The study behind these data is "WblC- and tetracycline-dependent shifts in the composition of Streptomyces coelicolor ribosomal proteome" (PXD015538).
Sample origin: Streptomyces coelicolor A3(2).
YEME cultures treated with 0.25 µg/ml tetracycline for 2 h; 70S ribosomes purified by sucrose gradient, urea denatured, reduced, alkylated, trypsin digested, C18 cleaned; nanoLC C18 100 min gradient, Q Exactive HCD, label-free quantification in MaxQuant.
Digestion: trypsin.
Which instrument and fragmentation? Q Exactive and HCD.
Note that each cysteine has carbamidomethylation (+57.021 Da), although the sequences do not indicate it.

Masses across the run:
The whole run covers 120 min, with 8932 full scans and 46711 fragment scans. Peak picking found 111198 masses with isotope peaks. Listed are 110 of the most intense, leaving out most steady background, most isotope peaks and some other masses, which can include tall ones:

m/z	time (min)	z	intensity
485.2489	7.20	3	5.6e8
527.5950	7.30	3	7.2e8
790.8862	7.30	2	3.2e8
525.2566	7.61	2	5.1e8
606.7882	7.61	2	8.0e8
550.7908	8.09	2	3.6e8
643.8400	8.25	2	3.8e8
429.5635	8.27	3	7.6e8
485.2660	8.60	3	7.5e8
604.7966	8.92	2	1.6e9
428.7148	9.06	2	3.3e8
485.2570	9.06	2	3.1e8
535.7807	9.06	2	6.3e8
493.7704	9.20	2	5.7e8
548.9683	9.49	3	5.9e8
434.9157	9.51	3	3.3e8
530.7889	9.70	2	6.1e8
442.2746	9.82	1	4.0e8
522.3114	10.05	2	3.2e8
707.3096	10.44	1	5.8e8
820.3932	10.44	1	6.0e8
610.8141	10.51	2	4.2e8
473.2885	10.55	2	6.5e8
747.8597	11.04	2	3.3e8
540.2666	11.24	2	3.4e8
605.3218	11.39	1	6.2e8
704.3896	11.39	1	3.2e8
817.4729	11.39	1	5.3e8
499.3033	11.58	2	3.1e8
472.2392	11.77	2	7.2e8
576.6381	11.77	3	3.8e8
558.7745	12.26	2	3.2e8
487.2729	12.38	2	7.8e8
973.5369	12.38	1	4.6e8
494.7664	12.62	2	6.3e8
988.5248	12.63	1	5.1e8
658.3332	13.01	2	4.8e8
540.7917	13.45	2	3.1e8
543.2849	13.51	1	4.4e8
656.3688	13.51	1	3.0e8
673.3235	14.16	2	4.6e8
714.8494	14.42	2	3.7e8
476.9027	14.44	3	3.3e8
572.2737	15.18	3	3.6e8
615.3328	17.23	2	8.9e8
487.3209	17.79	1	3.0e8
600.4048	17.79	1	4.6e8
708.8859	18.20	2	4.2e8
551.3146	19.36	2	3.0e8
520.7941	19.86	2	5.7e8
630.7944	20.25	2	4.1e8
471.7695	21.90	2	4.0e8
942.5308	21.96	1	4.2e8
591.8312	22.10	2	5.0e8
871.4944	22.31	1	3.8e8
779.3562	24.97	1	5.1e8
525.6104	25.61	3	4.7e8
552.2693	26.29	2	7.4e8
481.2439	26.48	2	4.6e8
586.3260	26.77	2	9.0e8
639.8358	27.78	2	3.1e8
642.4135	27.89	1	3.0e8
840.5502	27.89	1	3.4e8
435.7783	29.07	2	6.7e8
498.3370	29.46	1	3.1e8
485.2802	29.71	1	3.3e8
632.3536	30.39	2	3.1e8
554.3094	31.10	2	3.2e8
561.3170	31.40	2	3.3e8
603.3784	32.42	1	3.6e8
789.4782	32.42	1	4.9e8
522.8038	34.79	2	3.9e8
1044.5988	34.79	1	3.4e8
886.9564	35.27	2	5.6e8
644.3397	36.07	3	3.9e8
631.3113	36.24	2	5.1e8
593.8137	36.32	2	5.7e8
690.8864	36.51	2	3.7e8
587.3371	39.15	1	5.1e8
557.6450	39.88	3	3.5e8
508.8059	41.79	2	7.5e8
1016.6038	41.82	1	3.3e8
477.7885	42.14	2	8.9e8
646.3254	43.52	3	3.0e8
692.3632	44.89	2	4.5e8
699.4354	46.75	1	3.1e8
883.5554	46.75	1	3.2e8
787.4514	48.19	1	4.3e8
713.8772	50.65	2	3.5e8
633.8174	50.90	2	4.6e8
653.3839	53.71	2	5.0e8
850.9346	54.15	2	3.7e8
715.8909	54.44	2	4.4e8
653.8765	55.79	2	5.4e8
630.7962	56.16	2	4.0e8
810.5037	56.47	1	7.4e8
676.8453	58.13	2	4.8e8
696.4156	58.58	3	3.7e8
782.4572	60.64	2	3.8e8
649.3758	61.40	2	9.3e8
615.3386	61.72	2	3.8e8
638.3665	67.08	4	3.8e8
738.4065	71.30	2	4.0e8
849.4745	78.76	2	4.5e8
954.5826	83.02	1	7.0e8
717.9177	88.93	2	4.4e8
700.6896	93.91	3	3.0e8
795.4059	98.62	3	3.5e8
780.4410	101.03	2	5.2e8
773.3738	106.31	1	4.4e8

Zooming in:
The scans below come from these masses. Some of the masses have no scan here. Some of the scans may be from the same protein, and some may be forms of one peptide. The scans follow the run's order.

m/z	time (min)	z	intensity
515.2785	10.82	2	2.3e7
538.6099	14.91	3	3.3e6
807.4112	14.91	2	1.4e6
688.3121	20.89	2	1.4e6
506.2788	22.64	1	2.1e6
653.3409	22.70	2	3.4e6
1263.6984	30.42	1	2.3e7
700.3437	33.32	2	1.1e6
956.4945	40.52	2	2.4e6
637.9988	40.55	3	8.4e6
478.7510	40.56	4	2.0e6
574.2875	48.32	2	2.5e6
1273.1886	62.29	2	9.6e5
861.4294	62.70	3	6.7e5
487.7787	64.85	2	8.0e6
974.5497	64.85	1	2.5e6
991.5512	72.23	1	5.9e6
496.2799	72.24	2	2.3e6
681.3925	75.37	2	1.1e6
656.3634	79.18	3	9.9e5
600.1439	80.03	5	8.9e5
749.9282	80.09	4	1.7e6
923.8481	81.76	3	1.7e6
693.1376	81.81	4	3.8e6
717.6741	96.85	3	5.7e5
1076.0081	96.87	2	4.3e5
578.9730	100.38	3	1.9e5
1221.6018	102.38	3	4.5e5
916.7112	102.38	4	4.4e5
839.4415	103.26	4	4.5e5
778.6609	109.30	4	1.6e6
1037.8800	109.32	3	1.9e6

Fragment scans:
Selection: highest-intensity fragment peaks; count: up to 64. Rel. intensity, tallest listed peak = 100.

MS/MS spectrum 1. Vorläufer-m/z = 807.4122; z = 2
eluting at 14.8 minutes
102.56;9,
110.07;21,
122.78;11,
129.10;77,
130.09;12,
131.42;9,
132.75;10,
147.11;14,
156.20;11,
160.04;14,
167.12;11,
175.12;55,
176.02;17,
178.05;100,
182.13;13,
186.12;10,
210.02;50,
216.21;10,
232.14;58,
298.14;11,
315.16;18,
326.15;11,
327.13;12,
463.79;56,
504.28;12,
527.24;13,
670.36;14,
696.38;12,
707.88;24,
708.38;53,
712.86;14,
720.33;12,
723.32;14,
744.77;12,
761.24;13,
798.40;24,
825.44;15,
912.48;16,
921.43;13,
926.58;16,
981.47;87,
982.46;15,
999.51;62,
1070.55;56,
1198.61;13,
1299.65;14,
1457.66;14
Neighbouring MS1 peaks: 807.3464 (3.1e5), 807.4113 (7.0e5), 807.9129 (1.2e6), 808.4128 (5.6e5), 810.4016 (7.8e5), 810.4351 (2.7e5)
Identified fragments:
| m/z | ion |
|---|---|
| 110.07 | imm. H |
| 175.12 | y1 |
| 182.13 | b2-H2O |
| 232.14 | y2 |
| 298.14 | b3-NH3 |
| 315.16 | b3 |
| 527.24 | b5-NH3 |
| 798.40 | parent-H2O++ |
| 825.44 | y7 |
| 912.48 | y8 |
| 999.51 | y9 |
| 1070.55 | y10 |
| 1198.61 | y11 |
| 1299.65 | y12 |
Best candidate: KADTQASSHTLLEGR
Match probability: 99%
From: Ribonuclease 3 (rnc, Q9ZBQ7)

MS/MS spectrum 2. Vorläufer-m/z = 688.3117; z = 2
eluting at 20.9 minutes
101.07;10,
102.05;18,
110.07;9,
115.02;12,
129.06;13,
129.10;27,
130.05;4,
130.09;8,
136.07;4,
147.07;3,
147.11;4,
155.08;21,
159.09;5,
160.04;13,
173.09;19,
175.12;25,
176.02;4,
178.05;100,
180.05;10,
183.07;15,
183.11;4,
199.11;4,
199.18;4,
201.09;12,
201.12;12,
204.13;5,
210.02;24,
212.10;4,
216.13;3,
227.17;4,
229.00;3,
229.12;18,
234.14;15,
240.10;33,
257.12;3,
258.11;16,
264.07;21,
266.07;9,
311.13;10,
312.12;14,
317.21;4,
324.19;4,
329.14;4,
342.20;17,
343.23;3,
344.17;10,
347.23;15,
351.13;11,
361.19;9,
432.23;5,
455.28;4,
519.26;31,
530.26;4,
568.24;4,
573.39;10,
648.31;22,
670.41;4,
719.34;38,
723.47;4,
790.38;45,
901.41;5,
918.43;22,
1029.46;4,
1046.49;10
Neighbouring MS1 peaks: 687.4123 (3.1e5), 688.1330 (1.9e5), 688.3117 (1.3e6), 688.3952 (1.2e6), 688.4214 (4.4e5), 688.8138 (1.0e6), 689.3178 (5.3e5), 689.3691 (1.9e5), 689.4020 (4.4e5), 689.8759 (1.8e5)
Identified fragments:
| m/z | ion |
|---|---|
| 101.07 | imm. Q |
| 102.05 | a1 |
| 159.09 | imm. W |
| 173.09 | a2 |
| 175.12 | y1 |
| 183.07 | b2-H2O |
| 201.09 | b2 |
| 311.13 | internal-AEQ-H2O |
| 312.12 | b3-H2O |
| 329.14 | internal-AEQ |
| 344.17 | y2-NH3 |
| 361.19 | y2 |
| 432.23 | y3 |
| 519.26 | y4 |
| 648.31 | y5 |
| 719.34 | y6 |
| 790.38 | y7 |
| 901.41 | y8-NH3 |
| 918.43 | y8 |
| 1029.46 | y9-NH3 |
| 1046.49 | y9 |
Best candidate: EAEQQAAESAWR
Match probability: 99%
From: Ribonuclease 3 (rnc, Q9ZBQ7)

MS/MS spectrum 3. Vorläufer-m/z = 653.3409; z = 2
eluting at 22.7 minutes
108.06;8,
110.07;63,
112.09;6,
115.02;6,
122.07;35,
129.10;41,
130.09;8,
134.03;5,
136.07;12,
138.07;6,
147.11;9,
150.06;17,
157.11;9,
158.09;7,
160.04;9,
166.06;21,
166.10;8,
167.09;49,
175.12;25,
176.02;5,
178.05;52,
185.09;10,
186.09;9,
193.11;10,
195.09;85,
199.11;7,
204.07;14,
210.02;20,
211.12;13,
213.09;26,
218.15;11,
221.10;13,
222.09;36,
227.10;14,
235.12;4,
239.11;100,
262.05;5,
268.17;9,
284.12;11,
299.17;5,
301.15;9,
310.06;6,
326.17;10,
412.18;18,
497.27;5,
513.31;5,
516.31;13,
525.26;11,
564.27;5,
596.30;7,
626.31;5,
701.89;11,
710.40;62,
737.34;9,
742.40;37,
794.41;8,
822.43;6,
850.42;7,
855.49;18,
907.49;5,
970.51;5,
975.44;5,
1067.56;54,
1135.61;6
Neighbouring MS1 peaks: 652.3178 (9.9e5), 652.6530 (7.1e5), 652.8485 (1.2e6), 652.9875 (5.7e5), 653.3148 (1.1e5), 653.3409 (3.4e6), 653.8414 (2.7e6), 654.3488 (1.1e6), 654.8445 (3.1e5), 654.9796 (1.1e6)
Identified fragments:
| m/z | ion |
|---|---|
| 110.07 | imm. H |
| 129.10 | y1-H2O |
| 130.09 | y1-NH3 |
| 147.11 | y1 |
| 211.12 | a2 |
| 218.15 | y2 |
| 221.10 | b2-H2O |
| 239.11 | b2 |
| 284.12 | internal-PEG |
| 299.17 | internal-GQL |
| 326.17 | internal-PDL |
| 412.18 | internal-PEGQ |
| 516.31 | y5 |
| 525.26 | internal-PEGQL |
| 564.27 | b5 |
| 596.30 | internal-PEGQLA |
| 742.40 | y7 |
| 855.49 | y8 |
| 970.51 | y9 |
| 975.44 | b9 |
| 1067.56 | y10 |
Best candidate: THPDLPEGQLAK
Match probability: 99%
From: Ribonuclease 3 (rnc, Q9ZBQ7)

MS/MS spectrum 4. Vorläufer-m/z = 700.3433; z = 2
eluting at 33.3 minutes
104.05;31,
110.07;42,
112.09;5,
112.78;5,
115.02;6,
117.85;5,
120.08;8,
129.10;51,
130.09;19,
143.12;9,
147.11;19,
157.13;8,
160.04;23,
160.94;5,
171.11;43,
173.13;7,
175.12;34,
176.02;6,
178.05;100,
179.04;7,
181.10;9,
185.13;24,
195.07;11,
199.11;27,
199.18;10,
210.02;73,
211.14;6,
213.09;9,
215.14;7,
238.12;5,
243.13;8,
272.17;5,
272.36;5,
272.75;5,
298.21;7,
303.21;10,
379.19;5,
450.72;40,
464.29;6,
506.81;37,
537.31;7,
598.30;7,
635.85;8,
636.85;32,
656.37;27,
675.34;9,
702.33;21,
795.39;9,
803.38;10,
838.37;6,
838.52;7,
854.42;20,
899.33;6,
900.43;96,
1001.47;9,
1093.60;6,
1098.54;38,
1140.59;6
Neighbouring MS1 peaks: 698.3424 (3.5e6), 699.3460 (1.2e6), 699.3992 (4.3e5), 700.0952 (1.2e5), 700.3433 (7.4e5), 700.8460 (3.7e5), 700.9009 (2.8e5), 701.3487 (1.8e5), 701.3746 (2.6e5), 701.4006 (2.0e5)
Identified fragments:
| m/z | ion |
|---|---|
| 104.05 | imm. M |
| 112.09 | imm. R-NH3 |
| 143.12 | a2 |
| 171.11 | b2 |
| 175.12 | y1 |
| 272.17 | y2 |
| 450.72 | y8++ |
| 702.33 | y6 |
| 803.38 | y7 |
| 900.43 | y8 |
| 1001.47 | y9 |
| 1098.54 | y10 |
Best candidate: LGMPTPTTEEAPR
Match probability: 99%
From: Probable cytochrome c oxidase subunit 2 (ctaC, Q9X814)

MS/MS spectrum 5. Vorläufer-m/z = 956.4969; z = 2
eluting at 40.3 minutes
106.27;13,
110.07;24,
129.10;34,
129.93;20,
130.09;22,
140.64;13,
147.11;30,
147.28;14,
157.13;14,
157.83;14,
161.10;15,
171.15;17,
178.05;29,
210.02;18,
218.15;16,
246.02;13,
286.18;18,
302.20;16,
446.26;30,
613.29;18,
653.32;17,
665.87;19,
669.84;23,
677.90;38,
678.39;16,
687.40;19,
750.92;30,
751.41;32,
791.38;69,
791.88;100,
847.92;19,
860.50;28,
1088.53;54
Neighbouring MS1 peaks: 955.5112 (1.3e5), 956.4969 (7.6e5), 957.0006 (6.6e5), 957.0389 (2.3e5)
Identified fragments:
| m/z | ion |
|---|---|
| 110.07 | imm. H |
| 129.10 | y1-H2O |
| 130.09 | y1-NH3 |
| 147.11 | y1 |
| 171.15 | a2 |
| 218.15 | y2 |
| 286.18 | b3 |
| 446.26 | y4 |
| 613.29 | b10++ |
| 669.84 | b11++ |
| 687.40 | y6 |
| 791.38 | b13++ |
| 791.88 | b13++ M+1 |
| 847.92 | b14++ |
| 1088.53 | b9 |
Best candidate: VVSPERYEQHLQDLAK
Match probability: 99%
From: Probable cytochrome c oxidase subunit 2 (ctaC, Q9X814)

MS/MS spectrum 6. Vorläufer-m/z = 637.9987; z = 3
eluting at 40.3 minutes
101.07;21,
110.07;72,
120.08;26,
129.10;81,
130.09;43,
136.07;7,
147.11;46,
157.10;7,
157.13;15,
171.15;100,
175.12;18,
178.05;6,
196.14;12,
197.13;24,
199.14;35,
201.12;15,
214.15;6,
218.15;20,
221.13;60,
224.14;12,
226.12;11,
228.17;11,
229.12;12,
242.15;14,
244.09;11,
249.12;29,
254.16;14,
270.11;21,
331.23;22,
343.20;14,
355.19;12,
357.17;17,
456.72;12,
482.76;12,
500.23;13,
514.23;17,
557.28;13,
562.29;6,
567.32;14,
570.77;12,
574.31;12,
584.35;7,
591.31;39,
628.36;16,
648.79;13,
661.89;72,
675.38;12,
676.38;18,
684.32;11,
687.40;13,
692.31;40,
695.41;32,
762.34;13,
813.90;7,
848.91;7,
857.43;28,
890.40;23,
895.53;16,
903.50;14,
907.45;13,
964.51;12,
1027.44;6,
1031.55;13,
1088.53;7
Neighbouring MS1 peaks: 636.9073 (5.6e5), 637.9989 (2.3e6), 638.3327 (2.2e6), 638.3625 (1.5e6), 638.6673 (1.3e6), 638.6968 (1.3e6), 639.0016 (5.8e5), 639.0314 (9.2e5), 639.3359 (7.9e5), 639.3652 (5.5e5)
Same neutral mass as scan 5, at another charge and at about the same time. The peaks in common include scan 5's b9, y1, y2 and y6.
Identified fragments:
| m/z | ion |
|---|---|
| 101.07 | imm. Q |
| 110.07 | imm. H |
| 129.10 | y1-H2O |
| 130.09 | y1-NH3 |
| 136.07 | imm. Y |
| 147.11 | y1 |
| 171.15 | a2 |
| 199.14 | b2 |
| 201.12 | y2-NH3 |
| 218.15 | y2 |
| 331.23 | y3 |
| 357.17 | internal-LQD |
| 574.31 | y5 |
| 687.40 | y6 |
| 848.91 | y14-NH3++ |
| 857.43 | y14++ |
| 1088.53 | b9 |
Best candidate: VVSPERYEQHLQDLAK
Match probability: 99%
From: Probable cytochrome c oxidase subunit 2 (ctaC, Q9X814)

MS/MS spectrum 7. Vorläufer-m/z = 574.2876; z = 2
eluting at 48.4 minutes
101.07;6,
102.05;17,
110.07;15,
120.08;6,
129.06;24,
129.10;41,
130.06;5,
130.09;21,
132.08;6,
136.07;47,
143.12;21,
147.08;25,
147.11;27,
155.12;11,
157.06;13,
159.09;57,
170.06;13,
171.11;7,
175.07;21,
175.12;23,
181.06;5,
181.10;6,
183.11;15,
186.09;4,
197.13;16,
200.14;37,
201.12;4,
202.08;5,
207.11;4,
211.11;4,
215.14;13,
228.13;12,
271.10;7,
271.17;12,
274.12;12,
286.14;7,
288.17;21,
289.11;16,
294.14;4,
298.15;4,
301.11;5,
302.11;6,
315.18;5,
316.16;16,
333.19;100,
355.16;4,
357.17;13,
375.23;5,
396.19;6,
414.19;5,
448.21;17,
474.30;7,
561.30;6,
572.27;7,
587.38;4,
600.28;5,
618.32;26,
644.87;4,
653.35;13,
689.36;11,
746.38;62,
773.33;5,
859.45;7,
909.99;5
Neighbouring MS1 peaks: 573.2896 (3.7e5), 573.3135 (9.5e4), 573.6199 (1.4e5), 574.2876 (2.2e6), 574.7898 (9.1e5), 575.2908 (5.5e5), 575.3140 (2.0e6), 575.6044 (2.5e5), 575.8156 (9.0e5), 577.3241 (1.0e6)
Identified fragments:
| m/z | ion |
|---|---|
| 101.07 | internal-GA-CO |
| 129.06 | internal-GA |
| 129.10 | y1-H2O |
| 130.09 | y1-NH3 |
| 143.12 | internal-LG-CO |
| 147.08 | a2 |
| 147.11 | y1 |
| 157.06 | b2-H2O |
| 159.09 | imm. W |
| 171.11 | internal-LG |
| 175.07 | b2 |
| 186.09 | internal-GAG |
| 200.14 | internal-NL-CO |
| 202.08 | internal-SN |
| 228.13 | internal-NL |
| 271.10 | b3-H2O |
| 274.12 | internal-DW-CO |
| 286.14 | internal-GLD |
| 289.11 | b3 |
| 302.11 | internal-DW |
| 315.18 | y2-H2O |
| 316.16 | y2-NH3 |
| 333.19 | y2 |
| 357.17 | internal-AGLD |
| 448.21 | y3 |
| 561.30 | y4 |
| 618.32 | y5 |
| 689.36 | y6 |
| 746.38 | y7 |
| 859.45 | y8 |
Best candidate: SSNLGAGLDWK
Match probability: 99%
From: Ribonuclease 3 (rnc, Q9ZBQ7)

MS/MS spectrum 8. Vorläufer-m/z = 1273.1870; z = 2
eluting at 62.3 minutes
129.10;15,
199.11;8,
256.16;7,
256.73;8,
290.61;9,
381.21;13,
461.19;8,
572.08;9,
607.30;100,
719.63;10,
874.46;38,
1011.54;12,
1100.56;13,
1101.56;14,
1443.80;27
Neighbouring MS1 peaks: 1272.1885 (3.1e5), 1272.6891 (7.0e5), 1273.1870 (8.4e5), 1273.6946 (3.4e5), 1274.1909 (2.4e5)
Identified fragments:
| m/z | ion |
|---|---|
| 129.10 | y1-H2O |
| 381.21 | y3 |
| 607.30 | y5 |
| 874.46 | y8 |
| 1100.56 | y10 |
| 1101.56 | y10 M+1 |
| 1443.80 | b13 |
Best candidate: VKVYEAIVKGENIPEPGIPESFK isolated at M+2
Match probability: 60%
From: DNA-directed RNA polymerase subunit beta (rpoB, Q9L0L0), if the peptide is right

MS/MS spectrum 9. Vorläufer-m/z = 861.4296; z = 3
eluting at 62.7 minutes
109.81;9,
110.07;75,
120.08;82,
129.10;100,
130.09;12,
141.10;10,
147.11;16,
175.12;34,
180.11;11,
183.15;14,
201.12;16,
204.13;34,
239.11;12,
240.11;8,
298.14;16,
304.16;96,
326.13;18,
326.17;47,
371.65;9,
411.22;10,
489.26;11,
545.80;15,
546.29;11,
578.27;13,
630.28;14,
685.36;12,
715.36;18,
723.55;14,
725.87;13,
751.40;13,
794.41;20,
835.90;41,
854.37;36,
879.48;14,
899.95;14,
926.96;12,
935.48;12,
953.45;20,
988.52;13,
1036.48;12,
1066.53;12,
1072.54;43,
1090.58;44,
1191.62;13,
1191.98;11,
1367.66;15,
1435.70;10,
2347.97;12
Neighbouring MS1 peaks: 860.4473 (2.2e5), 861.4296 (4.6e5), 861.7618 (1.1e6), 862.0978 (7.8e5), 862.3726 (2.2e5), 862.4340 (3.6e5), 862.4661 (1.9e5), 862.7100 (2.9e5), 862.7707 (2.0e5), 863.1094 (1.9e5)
Identified fragments:
| m/z | ion |
|---|---|
| 110.07 | imm. H |
| 120.08 | imm. F |
| 129.10 | y1-H2O |
| 130.09 | y1-NH3 |
| 147.11 | y1 |
| 204.13 | y2 |
| 298.14 | a3 |
| 326.13 | b3 |
| 545.80 | y10++ |
| 578.27 | internal-PGHTNA |
| 751.40 | y7 |
| 879.48 | y8 |
| 926.96 | y17++ |
| 1072.54 | y20++ |
| 1090.58 | y10 |
| 1191.62 | y11 |
Best candidate: [Gln->pyro-Glu]-QDVIPGHTNAFEVTPNKEGTFLGK
Match probability: 90%
From: Probable cytochrome c oxidase subunit 2 (ctaC, Q9X814)

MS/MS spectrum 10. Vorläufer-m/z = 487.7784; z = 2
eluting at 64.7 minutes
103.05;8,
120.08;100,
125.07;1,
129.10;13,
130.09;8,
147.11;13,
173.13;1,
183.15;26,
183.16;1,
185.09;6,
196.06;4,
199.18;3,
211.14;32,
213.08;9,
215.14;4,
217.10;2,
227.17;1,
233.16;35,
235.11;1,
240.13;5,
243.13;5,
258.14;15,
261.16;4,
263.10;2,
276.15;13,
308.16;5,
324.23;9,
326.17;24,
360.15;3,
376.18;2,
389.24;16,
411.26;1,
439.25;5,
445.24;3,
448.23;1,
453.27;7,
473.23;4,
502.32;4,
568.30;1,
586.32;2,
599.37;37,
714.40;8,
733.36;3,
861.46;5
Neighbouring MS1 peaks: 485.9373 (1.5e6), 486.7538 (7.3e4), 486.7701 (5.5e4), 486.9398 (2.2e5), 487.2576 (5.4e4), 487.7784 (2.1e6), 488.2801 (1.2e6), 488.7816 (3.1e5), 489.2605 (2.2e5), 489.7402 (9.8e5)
Identified fragments:
| m/z | ion |
|---|---|
| 120.08 | imm. F |
| 129.10 | y1-H2O |
| 130.09 | y1-NH3 |
| 147.11 | y1 |
| 183.15 | internal-PL-CO |
| 185.09 | internal-DP-CO |
| 199.18 | internal-LI-CO |
| 211.14 | internal-PL |
| 213.08 | internal-DP |
| 215.14 | internal-IE-CO |
| 227.17 | internal-LI |
| 233.16 | a2 |
| 235.11 | internal-FD-CO |
| 243.13 | internal-IE |
| 258.14 | y2-H2O |
| 261.16 | b2 |
| 263.10 | internal-FD |
| 276.15 | y2 |
| 324.23 | internal-PLI |
| 326.17 | internal-DPL |
| 360.15 | internal-FDP |
| 376.18 | b3 |
| 389.24 | y3 |
| 439.25 | internal-DPLI |
| 445.24 | a4 |
| 453.27 | internal-PLIE |
| 473.23 | b4 |
| 502.32 | y4 |
| 586.32 | b5 |
| 599.37 | y5 |
| 714.40 | y6 |
| 861.46 | y7 |
Best candidate: LFDPLIEK
Match probability: 99%
From: Ribonuclease 3 (rnc, Q9ZBQ7)

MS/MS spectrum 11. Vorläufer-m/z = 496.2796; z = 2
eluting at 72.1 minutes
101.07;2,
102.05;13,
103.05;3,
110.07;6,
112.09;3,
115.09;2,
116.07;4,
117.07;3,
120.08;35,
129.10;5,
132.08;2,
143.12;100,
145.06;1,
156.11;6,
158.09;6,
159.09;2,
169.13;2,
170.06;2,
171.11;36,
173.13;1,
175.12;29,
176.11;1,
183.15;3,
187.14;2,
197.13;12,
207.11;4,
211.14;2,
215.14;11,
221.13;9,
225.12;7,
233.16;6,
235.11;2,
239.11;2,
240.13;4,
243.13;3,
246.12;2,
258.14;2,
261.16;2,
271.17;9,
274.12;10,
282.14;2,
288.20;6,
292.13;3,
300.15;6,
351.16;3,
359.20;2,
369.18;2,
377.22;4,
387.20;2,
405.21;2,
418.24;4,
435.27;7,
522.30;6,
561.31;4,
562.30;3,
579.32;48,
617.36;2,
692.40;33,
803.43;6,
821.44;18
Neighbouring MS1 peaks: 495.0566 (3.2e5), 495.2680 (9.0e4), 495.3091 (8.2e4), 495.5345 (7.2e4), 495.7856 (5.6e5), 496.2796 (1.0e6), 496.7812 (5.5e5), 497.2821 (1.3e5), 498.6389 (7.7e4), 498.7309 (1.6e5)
Identified fragments:
| m/z | ion |
|---|---|
| 102.05 | imm. E |
| 112.09 | imm. R-NH3 |
| 117.07 | internal-GS-CO |
| 120.08 | imm. F |
| 143.12 | a2 |
| 145.06 | internal-GS |
| 158.09 | y1-NH3 |
| 171.11 | b2 |
| 175.12 | y1 |
| 207.11 | internal-SF-CO |
| 215.14 | internal-LE-CO |
| 225.12 | internal-LE-H2O |
| 233.16 | internal-FI-CO |
| 235.11 | internal-SF |
| 240.13 | internal-LGS-H2O |
| 243.13 | internal-LE |
| 258.14 | internal-LGS |
| 261.16 | internal-FI |
| 271.17 | y2-NH3 |
| 274.12 | internal-GSF-H2O |
| 282.14 | b3-H2O |
| 288.20 | y2 |
| 292.13 | internal-GSF |
| 300.15 | b3 |
| 405.21 | internal-LGSF |
| 418.24 | y3-NH3 |
| 435.27 | y3 |
| 522.30 | y4 |
| 561.31 | y5-H2O |
| 579.32 | y5 |
| 692.40 | y6 |
| 803.43 | y7-H2O |
| 821.44 | y7 |
Best candidate: GLELGSFIR
Match probability: 99%
From: Ribonuclease 3 (rnc, Q9ZBQ7)

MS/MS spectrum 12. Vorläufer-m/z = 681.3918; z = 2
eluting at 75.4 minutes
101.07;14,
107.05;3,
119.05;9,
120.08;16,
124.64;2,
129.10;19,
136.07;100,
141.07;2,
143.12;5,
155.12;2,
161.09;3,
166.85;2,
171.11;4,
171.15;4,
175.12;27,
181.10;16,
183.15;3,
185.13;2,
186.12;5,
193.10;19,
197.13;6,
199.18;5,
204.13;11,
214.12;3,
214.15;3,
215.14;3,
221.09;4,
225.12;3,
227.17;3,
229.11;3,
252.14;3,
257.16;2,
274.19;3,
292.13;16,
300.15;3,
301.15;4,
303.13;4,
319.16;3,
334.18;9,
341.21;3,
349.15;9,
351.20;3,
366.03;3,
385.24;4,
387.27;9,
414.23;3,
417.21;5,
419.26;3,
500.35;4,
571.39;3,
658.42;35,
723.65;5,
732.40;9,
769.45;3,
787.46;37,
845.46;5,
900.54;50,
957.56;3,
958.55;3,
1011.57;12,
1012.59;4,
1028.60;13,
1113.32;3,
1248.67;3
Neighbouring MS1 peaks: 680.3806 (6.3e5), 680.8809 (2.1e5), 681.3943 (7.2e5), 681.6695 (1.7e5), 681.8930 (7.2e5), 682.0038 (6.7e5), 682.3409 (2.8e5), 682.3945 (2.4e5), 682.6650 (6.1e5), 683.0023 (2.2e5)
Identified fragments:
| m/z | ion |
|---|---|
| 101.07 | imm. Q |
| 136.07 | imm. Y |
| 143.12 | a2 |
| 171.11 | b2 |
| 175.12 | y1 |
| 185.13 | internal-AL |
| 193.10 | internal-GY-CO |
| 199.18 | internal-LL-CO |
| 221.09 | internal-GY |
| 227.17 | internal-LL |
| 257.16 | y2-NH3 |
| 274.19 | y2 |
| 292.13 | internal-YQ |
| 334.18 | b3 |
| 349.15 | internal-GYQ |
| 385.24 | internal-SALL |
| 387.27 | y3 |
| 500.35 | y4 |
| 571.39 | y5 |
| 658.42 | y6 |
| 769.45 | y7-H2O |
| 787.46 | y7 |
| 900.54 | y8 |
| 1011.57 | y9-NH3 |
| 1028.60 | y9 |
| 1248.67 | y11 |
Best candidate: LGYQLESALLVR
Match probability: 99%
From: Ribonuclease 3 (rnc, Q9ZBQ7)

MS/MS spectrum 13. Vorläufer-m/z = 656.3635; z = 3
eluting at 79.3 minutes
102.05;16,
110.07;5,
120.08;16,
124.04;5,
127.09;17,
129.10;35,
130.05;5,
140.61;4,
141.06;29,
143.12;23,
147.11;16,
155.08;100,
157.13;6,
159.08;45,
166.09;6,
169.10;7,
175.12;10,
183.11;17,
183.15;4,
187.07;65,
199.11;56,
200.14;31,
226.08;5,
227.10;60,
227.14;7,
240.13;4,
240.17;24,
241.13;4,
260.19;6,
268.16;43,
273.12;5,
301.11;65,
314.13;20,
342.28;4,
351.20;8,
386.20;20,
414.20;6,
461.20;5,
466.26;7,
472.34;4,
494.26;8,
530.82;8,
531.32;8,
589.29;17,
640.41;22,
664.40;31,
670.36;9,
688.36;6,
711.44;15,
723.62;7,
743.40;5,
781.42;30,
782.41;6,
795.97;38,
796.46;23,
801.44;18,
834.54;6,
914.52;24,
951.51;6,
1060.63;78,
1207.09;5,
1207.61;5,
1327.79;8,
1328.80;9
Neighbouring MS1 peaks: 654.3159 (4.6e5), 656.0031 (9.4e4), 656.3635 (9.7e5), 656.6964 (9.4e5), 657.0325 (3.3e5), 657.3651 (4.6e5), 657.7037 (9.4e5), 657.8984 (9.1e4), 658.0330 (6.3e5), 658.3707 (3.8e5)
Identified fragments:
| m/z | ion |
|---|---|
| 102.05 | imm. E |
| 120.08 | imm. F |
| 129.10 | y1-H2O |
| 147.11 | y1 |
| 159.08 | a2 |
| 187.07 | b2 |
| 260.19 | y2 |
| 268.16 | internal-PGI |
| 273.12 | a3 |
| 301.11 | b3 |
| 314.13 | internal-PES |
| 386.20 | a4 |
| 414.20 | b4 |
| 461.20 | internal-PESF |
| 472.34 | y4 |
| 494.26 | internal-PEPGI |
| 530.82 | y9++ |
| 531.32 | y9++ M+1 |
| 589.29 | internal-PESFK |
| 664.40 | y12++ |
| 688.36 | internal-PESFKV |
| 834.54 | y7 |
| 1060.63 | y9 |
| 1327.79 | y12 |
| 1328.80 | y12 M+1 |
Best candidate: GENIPEPGIPESFKVLIK
Match probability: 99%
From: DNA-directed RNA polymerase subunit beta (rpoB, Q9L0L0)

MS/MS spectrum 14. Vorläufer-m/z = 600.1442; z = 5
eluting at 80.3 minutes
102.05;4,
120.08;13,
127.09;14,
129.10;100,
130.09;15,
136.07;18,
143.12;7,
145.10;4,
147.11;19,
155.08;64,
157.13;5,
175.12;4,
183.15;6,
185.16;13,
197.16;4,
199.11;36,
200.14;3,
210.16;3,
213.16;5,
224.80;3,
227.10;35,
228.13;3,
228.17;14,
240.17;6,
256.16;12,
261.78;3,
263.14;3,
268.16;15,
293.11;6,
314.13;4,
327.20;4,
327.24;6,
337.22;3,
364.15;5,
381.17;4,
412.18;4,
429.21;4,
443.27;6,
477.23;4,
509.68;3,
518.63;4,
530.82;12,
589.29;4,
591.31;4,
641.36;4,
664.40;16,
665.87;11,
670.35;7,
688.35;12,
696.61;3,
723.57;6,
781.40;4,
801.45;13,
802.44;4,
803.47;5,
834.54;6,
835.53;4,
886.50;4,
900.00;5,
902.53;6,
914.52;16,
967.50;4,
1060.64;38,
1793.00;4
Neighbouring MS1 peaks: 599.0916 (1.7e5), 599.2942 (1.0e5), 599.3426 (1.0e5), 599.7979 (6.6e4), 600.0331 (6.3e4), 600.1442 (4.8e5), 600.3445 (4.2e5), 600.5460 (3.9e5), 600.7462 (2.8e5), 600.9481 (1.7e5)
Relative to scan 13, this peptide measures about 1029.62 Da heavier. Shared peaks include scan 13's y1, y7, y9, y9++ and y12++.
Identified fragments:
| m/z | ion |
|---|---|
| 102.05 | imm. E |
| 120.08 | imm. F |
| 129.10 | y1-H2O |
| 130.09 | y1-NH3 |
| 136.07 | imm. Y |
| 147.11 | y1 |
| 210.16 | b2-H2O |
| 228.17 | b2 |
| 268.16 | internal-PGI |
| 314.13 | internal-PES |
| 327.24 | b3 |
| 364.15 | internal-YEA |
| 381.17 | internal-PEPG |
| 443.27 | y12+++ |
| 477.23 | internal-YEAI |
| 518.63 | y14+++ |
| 530.82 | y9++ |
| 589.29 | internal-PESFK |
| 591.31 | internal-PEPGIP |
| 664.40 | y12++ |
| 665.87 | b12++ |
| 803.47 | b7 |
| 834.54 | y7 |
| 902.53 | b8 |
| 1060.64 | y9 |
Best candidate: VKVYEAIVKGENIPEPGIPESFKVLIK
Match probability: 90%
From: DNA-directed RNA polymerase subunit beta (rpoB, Q9L0L0)

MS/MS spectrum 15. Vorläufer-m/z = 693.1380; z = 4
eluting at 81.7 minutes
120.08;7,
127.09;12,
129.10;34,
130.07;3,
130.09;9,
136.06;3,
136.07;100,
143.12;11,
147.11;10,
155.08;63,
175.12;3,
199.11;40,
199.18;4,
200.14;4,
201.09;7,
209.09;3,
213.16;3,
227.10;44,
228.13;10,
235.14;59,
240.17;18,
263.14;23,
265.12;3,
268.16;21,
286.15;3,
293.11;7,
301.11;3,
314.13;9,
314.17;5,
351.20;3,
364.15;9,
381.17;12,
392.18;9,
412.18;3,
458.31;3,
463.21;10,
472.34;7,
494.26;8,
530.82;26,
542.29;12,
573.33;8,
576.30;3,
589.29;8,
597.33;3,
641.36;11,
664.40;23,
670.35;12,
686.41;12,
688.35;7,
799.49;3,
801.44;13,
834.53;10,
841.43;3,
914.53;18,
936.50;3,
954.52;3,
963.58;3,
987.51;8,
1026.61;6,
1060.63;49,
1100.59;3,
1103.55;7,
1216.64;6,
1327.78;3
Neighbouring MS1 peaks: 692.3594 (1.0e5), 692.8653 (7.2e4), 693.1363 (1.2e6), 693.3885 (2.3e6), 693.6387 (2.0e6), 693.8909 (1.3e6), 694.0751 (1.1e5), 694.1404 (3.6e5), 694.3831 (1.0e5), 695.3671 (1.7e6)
Compared with scan 14, the neutral mass is about 227.16 Da lighter. The peaks in common include scan 14's y1, y7, y9, y9++ and y12++. Moved by the same mass: scan 14's b7 to 576.30 (b5 here).
Identified fragments:
| m/z | ion |
|---|---|
| 120.08 | imm. F |
| 127.09 | internal-PG-CO |
| 129.10 | y1-H2O |
| 130.09 | y1-NH3 |
| 136.07 | imm. Y |
| 147.11 | y1 |
| 155.08 | internal-PG |
| 199.11 | internal-PE-CO |
| 200.14 | internal-NI-CO |
| 201.09 | internal-EA |
| 209.09 | internal-PE-H2O |
| 213.16 | internal-IV |
| 227.10 | internal-PE |
| 228.13 | internal-NI |
| 235.14 | a2 |
| 263.14 | b2 |
| 265.12 | internal-YE-CO |
| 268.16 | internal-PGI |
| 293.11 | internal-YE |
| 301.11 | internal-GEN |
| 314.13 | internal-PES |
| 314.17 | internal-EAI |
| 364.15 | internal-YEA |
| 381.17 | internal-PEPG |
| 392.18 | b3 |
| 463.21 | b4 |
| 472.34 | y4 |
| 494.26 | internal-PEPGI |
| 530.82 | y9++ |
| 576.30 | b5 |
| 589.29 | internal-PESFK |
| 664.40 | y12++ |
| 834.53 | y7 |
| 963.58 | y8 |
| 1060.63 | y9 |
| 1103.55 | b10 |
| 1216.64 | b11 |
| 1327.78 | y12 |
Best candidate: VYEAIVKGENIPEPGIPESFKVLIK
Match probability: 99%
From: DNA-directed RNA polymerase subunit beta (rpoB, Q9L0L0)

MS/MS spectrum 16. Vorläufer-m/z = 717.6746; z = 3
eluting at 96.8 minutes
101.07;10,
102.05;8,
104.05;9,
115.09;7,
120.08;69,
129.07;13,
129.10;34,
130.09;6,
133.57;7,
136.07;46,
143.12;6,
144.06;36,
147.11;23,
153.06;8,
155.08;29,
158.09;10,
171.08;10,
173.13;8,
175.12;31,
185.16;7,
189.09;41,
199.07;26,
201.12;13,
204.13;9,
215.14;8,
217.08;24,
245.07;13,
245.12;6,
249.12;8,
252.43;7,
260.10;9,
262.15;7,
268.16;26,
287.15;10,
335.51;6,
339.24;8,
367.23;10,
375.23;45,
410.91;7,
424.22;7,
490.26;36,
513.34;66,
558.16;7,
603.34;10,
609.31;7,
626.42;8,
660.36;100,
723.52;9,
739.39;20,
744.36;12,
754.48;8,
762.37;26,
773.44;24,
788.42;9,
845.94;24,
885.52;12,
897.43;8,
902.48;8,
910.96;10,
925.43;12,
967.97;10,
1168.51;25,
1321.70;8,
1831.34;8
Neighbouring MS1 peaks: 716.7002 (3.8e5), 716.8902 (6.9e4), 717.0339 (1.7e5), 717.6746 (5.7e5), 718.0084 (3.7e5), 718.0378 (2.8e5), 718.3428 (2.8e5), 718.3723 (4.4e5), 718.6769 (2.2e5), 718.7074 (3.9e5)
Identified fragments:
| m/z | ion |
|---|---|
| 102.05 | imm. E |
| 120.08 | imm. F |
| 158.09 | y1-NH3 |
| 173.13 | internal-LS-CO |
| 175.12 | y1 |
| 189.09 | a2 |
| 199.07 | b2-H2O |
| 201.12 | internal-LS |
| 217.08 | b2 |
| 245.07 | internal-DE |
| 245.12 | y2-NH3 |
| 262.15 | y2 |
| 375.23 | y3 |
| 490.26 | y4 |
| 558.16 | b5-H2O |
| 603.34 | y5 |
| 660.36 | y6 |
| 773.44 | y7 |
| 788.42 | y14++ |
| 845.94 | y15++ |
| 902.48 | y8 |
| 967.97 | y17++ |
Best candidate: DTDEDVFRAAEELGIDLSR
Match probability: 99%
From: DNA-directed RNA polymerase subunit beta (rpoB, Q9L0L0)

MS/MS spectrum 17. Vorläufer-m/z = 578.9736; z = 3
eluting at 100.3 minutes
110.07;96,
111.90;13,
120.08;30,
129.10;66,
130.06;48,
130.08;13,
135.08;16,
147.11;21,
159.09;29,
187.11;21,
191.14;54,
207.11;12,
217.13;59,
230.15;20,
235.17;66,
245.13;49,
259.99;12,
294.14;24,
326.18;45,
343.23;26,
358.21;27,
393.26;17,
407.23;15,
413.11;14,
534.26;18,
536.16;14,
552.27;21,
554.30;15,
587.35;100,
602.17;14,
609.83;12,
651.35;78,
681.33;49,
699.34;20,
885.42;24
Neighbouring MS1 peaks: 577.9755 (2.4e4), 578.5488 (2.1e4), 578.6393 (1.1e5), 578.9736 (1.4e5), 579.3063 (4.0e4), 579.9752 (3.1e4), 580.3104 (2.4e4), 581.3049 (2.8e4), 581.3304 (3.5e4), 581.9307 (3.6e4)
Identified fragments:
| m/z | ion |
|---|---|
| 110.07 | imm. H |
| 120.08 | imm. F |
| 129.10 | y1-H2O |
| 130.08 | y1-NH3 |
| 147.11 | y1 |
| 159.09 | imm. W |
| 187.11 | a2 |
| 217.13 | internal-PF-CO |
| 230.15 | y2-CH4SO |
| 245.13 | internal-PF |
| 294.14 | y2 |
| 326.18 | y5++ |
| 343.23 | y3-CH4SO |
| 358.21 | internal-PFL |
| 407.23 | y3 |
| 534.26 | b5-H2O |
| 552.27 | b5 |
| 554.30 | y4 |
| 587.35 | y5-CH4SO |
| 651.35 | y5 |
| 681.33 | b6-H2O |
| 699.34 | b6 |
| 885.42 | b7 |
Best candidate: DVIHSFWVVPFLM[Oxidation]K isolated at M+1
Match probability: 99%
From: Probable cytochrome c oxidase subunit 2 (ctaC, Q9X814)

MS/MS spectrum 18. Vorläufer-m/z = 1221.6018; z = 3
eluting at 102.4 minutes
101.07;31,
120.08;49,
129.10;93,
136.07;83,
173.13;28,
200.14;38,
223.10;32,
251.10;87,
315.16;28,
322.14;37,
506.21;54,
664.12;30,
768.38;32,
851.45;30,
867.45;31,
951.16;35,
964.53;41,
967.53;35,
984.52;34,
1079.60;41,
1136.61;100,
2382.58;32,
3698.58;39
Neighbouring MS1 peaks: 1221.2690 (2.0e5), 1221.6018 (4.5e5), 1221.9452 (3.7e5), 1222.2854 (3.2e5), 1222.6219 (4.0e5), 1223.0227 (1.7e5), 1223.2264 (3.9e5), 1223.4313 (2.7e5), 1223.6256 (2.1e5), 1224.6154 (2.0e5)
Identified fragments:
| m/z | ion |
|---|---|
| 120.08 | imm. F |
| 136.07 | imm. Y |
| 223.10 | a2 |
| 251.10 | b2 |
| 322.14 | b3 |
| 768.38 | y6 |
| 867.45 | y7 |
| 1079.60 | y9 |
| 1136.61 | y10 |
Best candidate: SYAYEN[Deamidated]GGLPTNERLEFLGDSVLGLVVTDTLYR
Match probability: 50%
Also possible: SYAYENGGLPTN[Deamidated]ERLEFLGDSVLGLVVTDTLYR - 5%
From: Ribonuclease 3 (rnc, Q9ZBQ7), if the peptide is right

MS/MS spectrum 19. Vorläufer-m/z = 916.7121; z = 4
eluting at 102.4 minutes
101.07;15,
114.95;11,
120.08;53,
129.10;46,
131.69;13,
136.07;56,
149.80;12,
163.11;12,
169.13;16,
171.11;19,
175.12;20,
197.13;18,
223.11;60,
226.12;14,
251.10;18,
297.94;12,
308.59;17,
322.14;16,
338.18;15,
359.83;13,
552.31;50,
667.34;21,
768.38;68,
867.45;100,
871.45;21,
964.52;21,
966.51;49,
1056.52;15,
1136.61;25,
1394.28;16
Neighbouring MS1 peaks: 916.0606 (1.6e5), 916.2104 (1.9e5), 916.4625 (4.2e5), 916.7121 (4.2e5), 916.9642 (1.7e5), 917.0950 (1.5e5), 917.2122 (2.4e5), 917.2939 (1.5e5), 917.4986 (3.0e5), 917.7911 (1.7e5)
Identified fragments:
| m/z | ion |
|---|---|
| 120.08 | imm. F |
| 136.07 | imm. Y |
| 171.11 | internal-GL |
| 175.12 | y1 |
| 223.11 | a2 |
| 251.10 | b2 |
| 322.14 | b3 |
| 338.18 | y2 |
| 552.31 | y4 |
| 667.34 | y5 |
| 768.38 | y6 |
| 867.45 | y7 |
| 966.51 | y8 |
| 1136.61 | y10 |
Best candidate: SYAYENGGLPTNERLEFLGDSVLGLVVTDTLYR isolated at M+2
Match probability: 80%
Also possible: SYAYEN[Deamidated]GGLPTNERLEFLGDSVLGLVVTDTLYR isolated at M+1 - 10%
From: Ribonuclease 3 (rnc, Q9ZBQ7)

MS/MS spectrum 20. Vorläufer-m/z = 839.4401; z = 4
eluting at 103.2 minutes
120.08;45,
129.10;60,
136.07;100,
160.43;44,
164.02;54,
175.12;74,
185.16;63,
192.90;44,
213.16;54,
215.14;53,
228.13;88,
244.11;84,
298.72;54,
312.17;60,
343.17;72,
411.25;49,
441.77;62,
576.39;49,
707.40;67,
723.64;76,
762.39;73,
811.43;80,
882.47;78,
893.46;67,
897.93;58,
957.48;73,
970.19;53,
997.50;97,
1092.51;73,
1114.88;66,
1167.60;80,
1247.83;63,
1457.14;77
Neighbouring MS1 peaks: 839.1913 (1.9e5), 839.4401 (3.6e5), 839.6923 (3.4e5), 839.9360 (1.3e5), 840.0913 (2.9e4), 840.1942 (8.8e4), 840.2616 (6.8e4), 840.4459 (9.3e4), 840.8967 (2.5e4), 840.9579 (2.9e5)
Identified fragments:
| m/z | ion |
|---|---|
| 136.07 | imm. Y |
| 175.12 | y1 |
| 228.13 | internal-GAV |
| 312.17 | y2 |
| 411.25 | y3 |
| 762.39 | y14++ |
| 811.43 | y7 |
| 882.47 | y8 |
| 893.46 | y16++ |
| 957.48 | y18++ |
| 997.50 | y9 |
| 1167.60 | y11 |
Best candidate: DKASILADTLEAVIGAVYLDQGLDAASELVHR isolated at M+1
Match probability: 90%
From: Ribonuclease 3 (rnc, Q9ZBQ7)

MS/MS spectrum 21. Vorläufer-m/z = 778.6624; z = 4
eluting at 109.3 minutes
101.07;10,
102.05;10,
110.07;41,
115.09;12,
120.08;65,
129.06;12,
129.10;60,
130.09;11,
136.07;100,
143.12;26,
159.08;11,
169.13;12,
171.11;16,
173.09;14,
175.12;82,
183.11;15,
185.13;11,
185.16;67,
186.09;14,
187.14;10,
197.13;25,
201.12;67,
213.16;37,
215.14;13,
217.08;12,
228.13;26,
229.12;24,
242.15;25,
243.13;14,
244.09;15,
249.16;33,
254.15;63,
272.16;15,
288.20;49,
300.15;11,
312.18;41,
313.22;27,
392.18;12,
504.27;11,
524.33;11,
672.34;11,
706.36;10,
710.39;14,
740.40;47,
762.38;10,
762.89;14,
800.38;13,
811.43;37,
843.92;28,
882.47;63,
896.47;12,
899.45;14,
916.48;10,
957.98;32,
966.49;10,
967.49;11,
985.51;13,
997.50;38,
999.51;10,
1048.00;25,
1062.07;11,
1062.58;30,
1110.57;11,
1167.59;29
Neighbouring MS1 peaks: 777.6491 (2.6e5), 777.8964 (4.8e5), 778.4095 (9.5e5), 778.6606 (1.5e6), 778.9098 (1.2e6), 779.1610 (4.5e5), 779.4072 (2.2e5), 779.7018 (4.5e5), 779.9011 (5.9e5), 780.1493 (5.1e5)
Identified fragments:
| m/z | ion |
|---|---|
| 101.07 | imm. Q |
| 102.05 | imm. E |
| 110.07 | imm. H |
| 129.06 | internal-GA |
| 136.07 | imm. Y |
| 143.12 | internal-AV-CO |
| 159.08 | b2 |
| 171.11 | internal-AV |
| 175.12 | y1 |
| 183.11 | internal-SI-H2O |
| 185.13 | internal-LA |
| 185.16 | internal-VI-CO |
| 186.09 | internal-QG |
| 187.14 | internal-TL-CO |
| 197.13 | internal-TL-H2O |
| 201.12 | internal-SI |
| 213.16 | internal-VI |
| 215.14 | internal-TL |
| 217.08 | internal-DT |
| 228.13 | internal-GAV |
| 229.12 | internal-LD |
| 242.15 | internal-IGA |
| 243.13 | internal-LE |
| 244.09 | internal-DQ |
| 254.15 | b3-H2O |
| 272.16 | b3 |
| 300.15 | internal-LAD |
| 312.18 | y2 |
| 392.18 | internal-YLD |
| 524.33 | y4 |
| 740.40 | y6 |
| 811.43 | y7 |
| 843.92 | y15++ |
| 882.47 | y8 |
| 896.47 | b9-H2O |
| 985.51 | b10 |
| 997.50 | y9 |
| 1167.59 | y11 |
Best candidate: ASILADTLEAVIGAVYLDQGLDAASELVHR isolated at M+1
Match probability: 90%
From: Ribonuclease 3 (rnc, Q9ZBQ7)

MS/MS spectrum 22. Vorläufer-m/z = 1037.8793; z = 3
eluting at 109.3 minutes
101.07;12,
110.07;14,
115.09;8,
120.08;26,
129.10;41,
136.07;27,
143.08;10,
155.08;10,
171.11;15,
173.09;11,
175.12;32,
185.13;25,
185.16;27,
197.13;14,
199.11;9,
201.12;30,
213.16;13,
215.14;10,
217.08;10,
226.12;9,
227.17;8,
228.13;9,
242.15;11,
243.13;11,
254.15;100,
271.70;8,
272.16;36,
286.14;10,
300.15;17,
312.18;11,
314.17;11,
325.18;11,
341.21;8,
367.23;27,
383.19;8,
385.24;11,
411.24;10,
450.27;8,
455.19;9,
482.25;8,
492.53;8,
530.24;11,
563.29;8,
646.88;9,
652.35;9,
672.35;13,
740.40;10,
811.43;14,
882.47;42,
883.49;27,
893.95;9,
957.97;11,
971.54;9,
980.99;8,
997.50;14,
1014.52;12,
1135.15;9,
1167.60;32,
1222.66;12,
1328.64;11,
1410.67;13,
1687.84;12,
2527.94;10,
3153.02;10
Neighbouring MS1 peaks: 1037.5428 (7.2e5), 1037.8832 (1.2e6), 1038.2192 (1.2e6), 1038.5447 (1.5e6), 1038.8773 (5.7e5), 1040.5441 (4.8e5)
Identified fragments:
| m/z | ion |
|---|---|
| 101.07 | imm. Q |
| 110.07 | imm. H |
| 136.07 | imm. Y |
| 175.12 | y1 |
| 228.13 | internal-GAV |
| 242.15 | internal-IGA |
| 254.15 | b3-H2O |
| 272.16 | b3 |
| 286.14 | internal-GLD |
| 300.15 | internal-LAD |
| 312.18 | y2 |
| 314.17 | internal-LEA |
| 341.21 | internal-AVIG |
| 367.23 | b4-H2O |
| 385.24 | b4 |
| 411.24 | y3 |
| 672.35 | b7 |
| 740.40 | y6 |
| 811.43 | y7 |
| 882.47 | y8 |
| 997.50 | y9 |
| 1167.60 | y11 |
| 1410.67 | y13 |
Best candidate: ASILADTLEAVIGAVYLDQGLDAASELVHR isolated at M+1
Match probability: 70%
Also possible: ASILADTLEAVIGAVYLDQ[Deamidated]GLDAASELVHR - 20%
From: Ribonuclease 3 (rnc, Q9ZBQ7)

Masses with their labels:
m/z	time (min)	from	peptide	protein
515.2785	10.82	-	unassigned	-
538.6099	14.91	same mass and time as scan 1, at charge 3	KADTQASSHTLLEGR	rnc
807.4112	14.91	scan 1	KADTQASSHTLLEGR	rnc
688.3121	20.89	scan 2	EAEQQAAESAWR	rnc
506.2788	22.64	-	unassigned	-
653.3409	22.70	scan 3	THPDLPEGQLAK	rnc
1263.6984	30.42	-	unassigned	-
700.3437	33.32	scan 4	LGMPTPTTEEAPR	ctaC
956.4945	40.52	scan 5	VVSPERYEQHLQDLAK	ctaC
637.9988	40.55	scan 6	VVSPERYEQHLQDLAK	ctaC
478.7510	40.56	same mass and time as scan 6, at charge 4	VVSPERYEQHLQDLAK	ctaC
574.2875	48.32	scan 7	SSNLGAGLDWK	rnc
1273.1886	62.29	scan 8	VKVYEAIVKGENIPEPGIPESFK isolated at M+2 (uncertain)	rpoB, if the peptide is right
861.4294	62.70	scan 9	[Gln->pyro-Glu]-QDVIPGHTNAFEVTPNKEGTFLGK	ctaC
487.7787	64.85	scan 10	LFDPLIEK	rnc
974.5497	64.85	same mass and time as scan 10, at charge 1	LFDPLIEK	rnc
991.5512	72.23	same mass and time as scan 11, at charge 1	GLELGSFIR	rnc
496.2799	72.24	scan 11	GLELGSFIR	rnc
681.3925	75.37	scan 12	LGYQLESALLVR	rnc
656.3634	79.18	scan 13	GENIPEPGIPESFKVLIK	rpoB
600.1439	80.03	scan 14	VKVYEAIVKGENIPEPGIPESFKVLIK	rpoB
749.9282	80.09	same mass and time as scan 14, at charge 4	VKVYEAIVKGENIPEPGIPESFKVLIK	rpoB
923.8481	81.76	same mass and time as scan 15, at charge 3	VYEAIVKGENIPEPGIPESFKVLIK	rpoB
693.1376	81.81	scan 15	VYEAIVKGENIPEPGIPESFKVLIK	rpoB
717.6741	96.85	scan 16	DTDEDVFRAAEELGIDLSR	rpoB
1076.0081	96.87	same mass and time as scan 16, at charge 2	DTDEDVFRAAEELGIDLSR	rpoB
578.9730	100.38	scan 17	DVIHSFWVVPFLM[Oxidation]K isolated at M+1	ctaC
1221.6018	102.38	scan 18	SYAYEN[Deamidated]GGLPTNERLEFLGDSVLGLVVTDTLYR (uncertain)	rnc, if the peptide is right
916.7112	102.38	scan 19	SYAYENGGLPTNERLEFLGDSVLGLVVTDTLYR isolated at M+2 (uncertain)	rnc
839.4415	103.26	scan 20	DKASILADTLEAVIGAVYLDQGLDAASELVHR isolated at M+1	rnc
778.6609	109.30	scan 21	ASILADTLEAVIGAVYLDQGLDAASELVHR isolated at M+1	rnc
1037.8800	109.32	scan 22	ASILADTLEAVIGAVYLDQGLDAASELVHR isolated at M+1 (uncertain)	rnc

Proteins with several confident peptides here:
- Scans 1, 2, 3, 7, 10, 11, 12, 19, 20, 21 and 22: 10 peptides of Ribonuclease 3 (rnc, Q9ZBQ7). These scans cover residues 23-49, 55-99, 116-124, 136-186 and 237-248 of its 276 residues. Scan 18 may belong here too.
- Scans 4, 5, 6, 9 and 17: 4 peptides of Probable cytochrome c oxidase subunit 2 (ctaC, Q9X814). These scans cover residues 42-54, 224-261 and 279-294 of its 319 residues.
- Scans 13, 14, 15 and 16: 4 peptides of DNA-directed RNA polymerase subunit beta (rpoB, Q9L0L0). These scans cover residues 1085-1111 and 1134-1152 of its 1161 residues. Scan 8 may belong here too.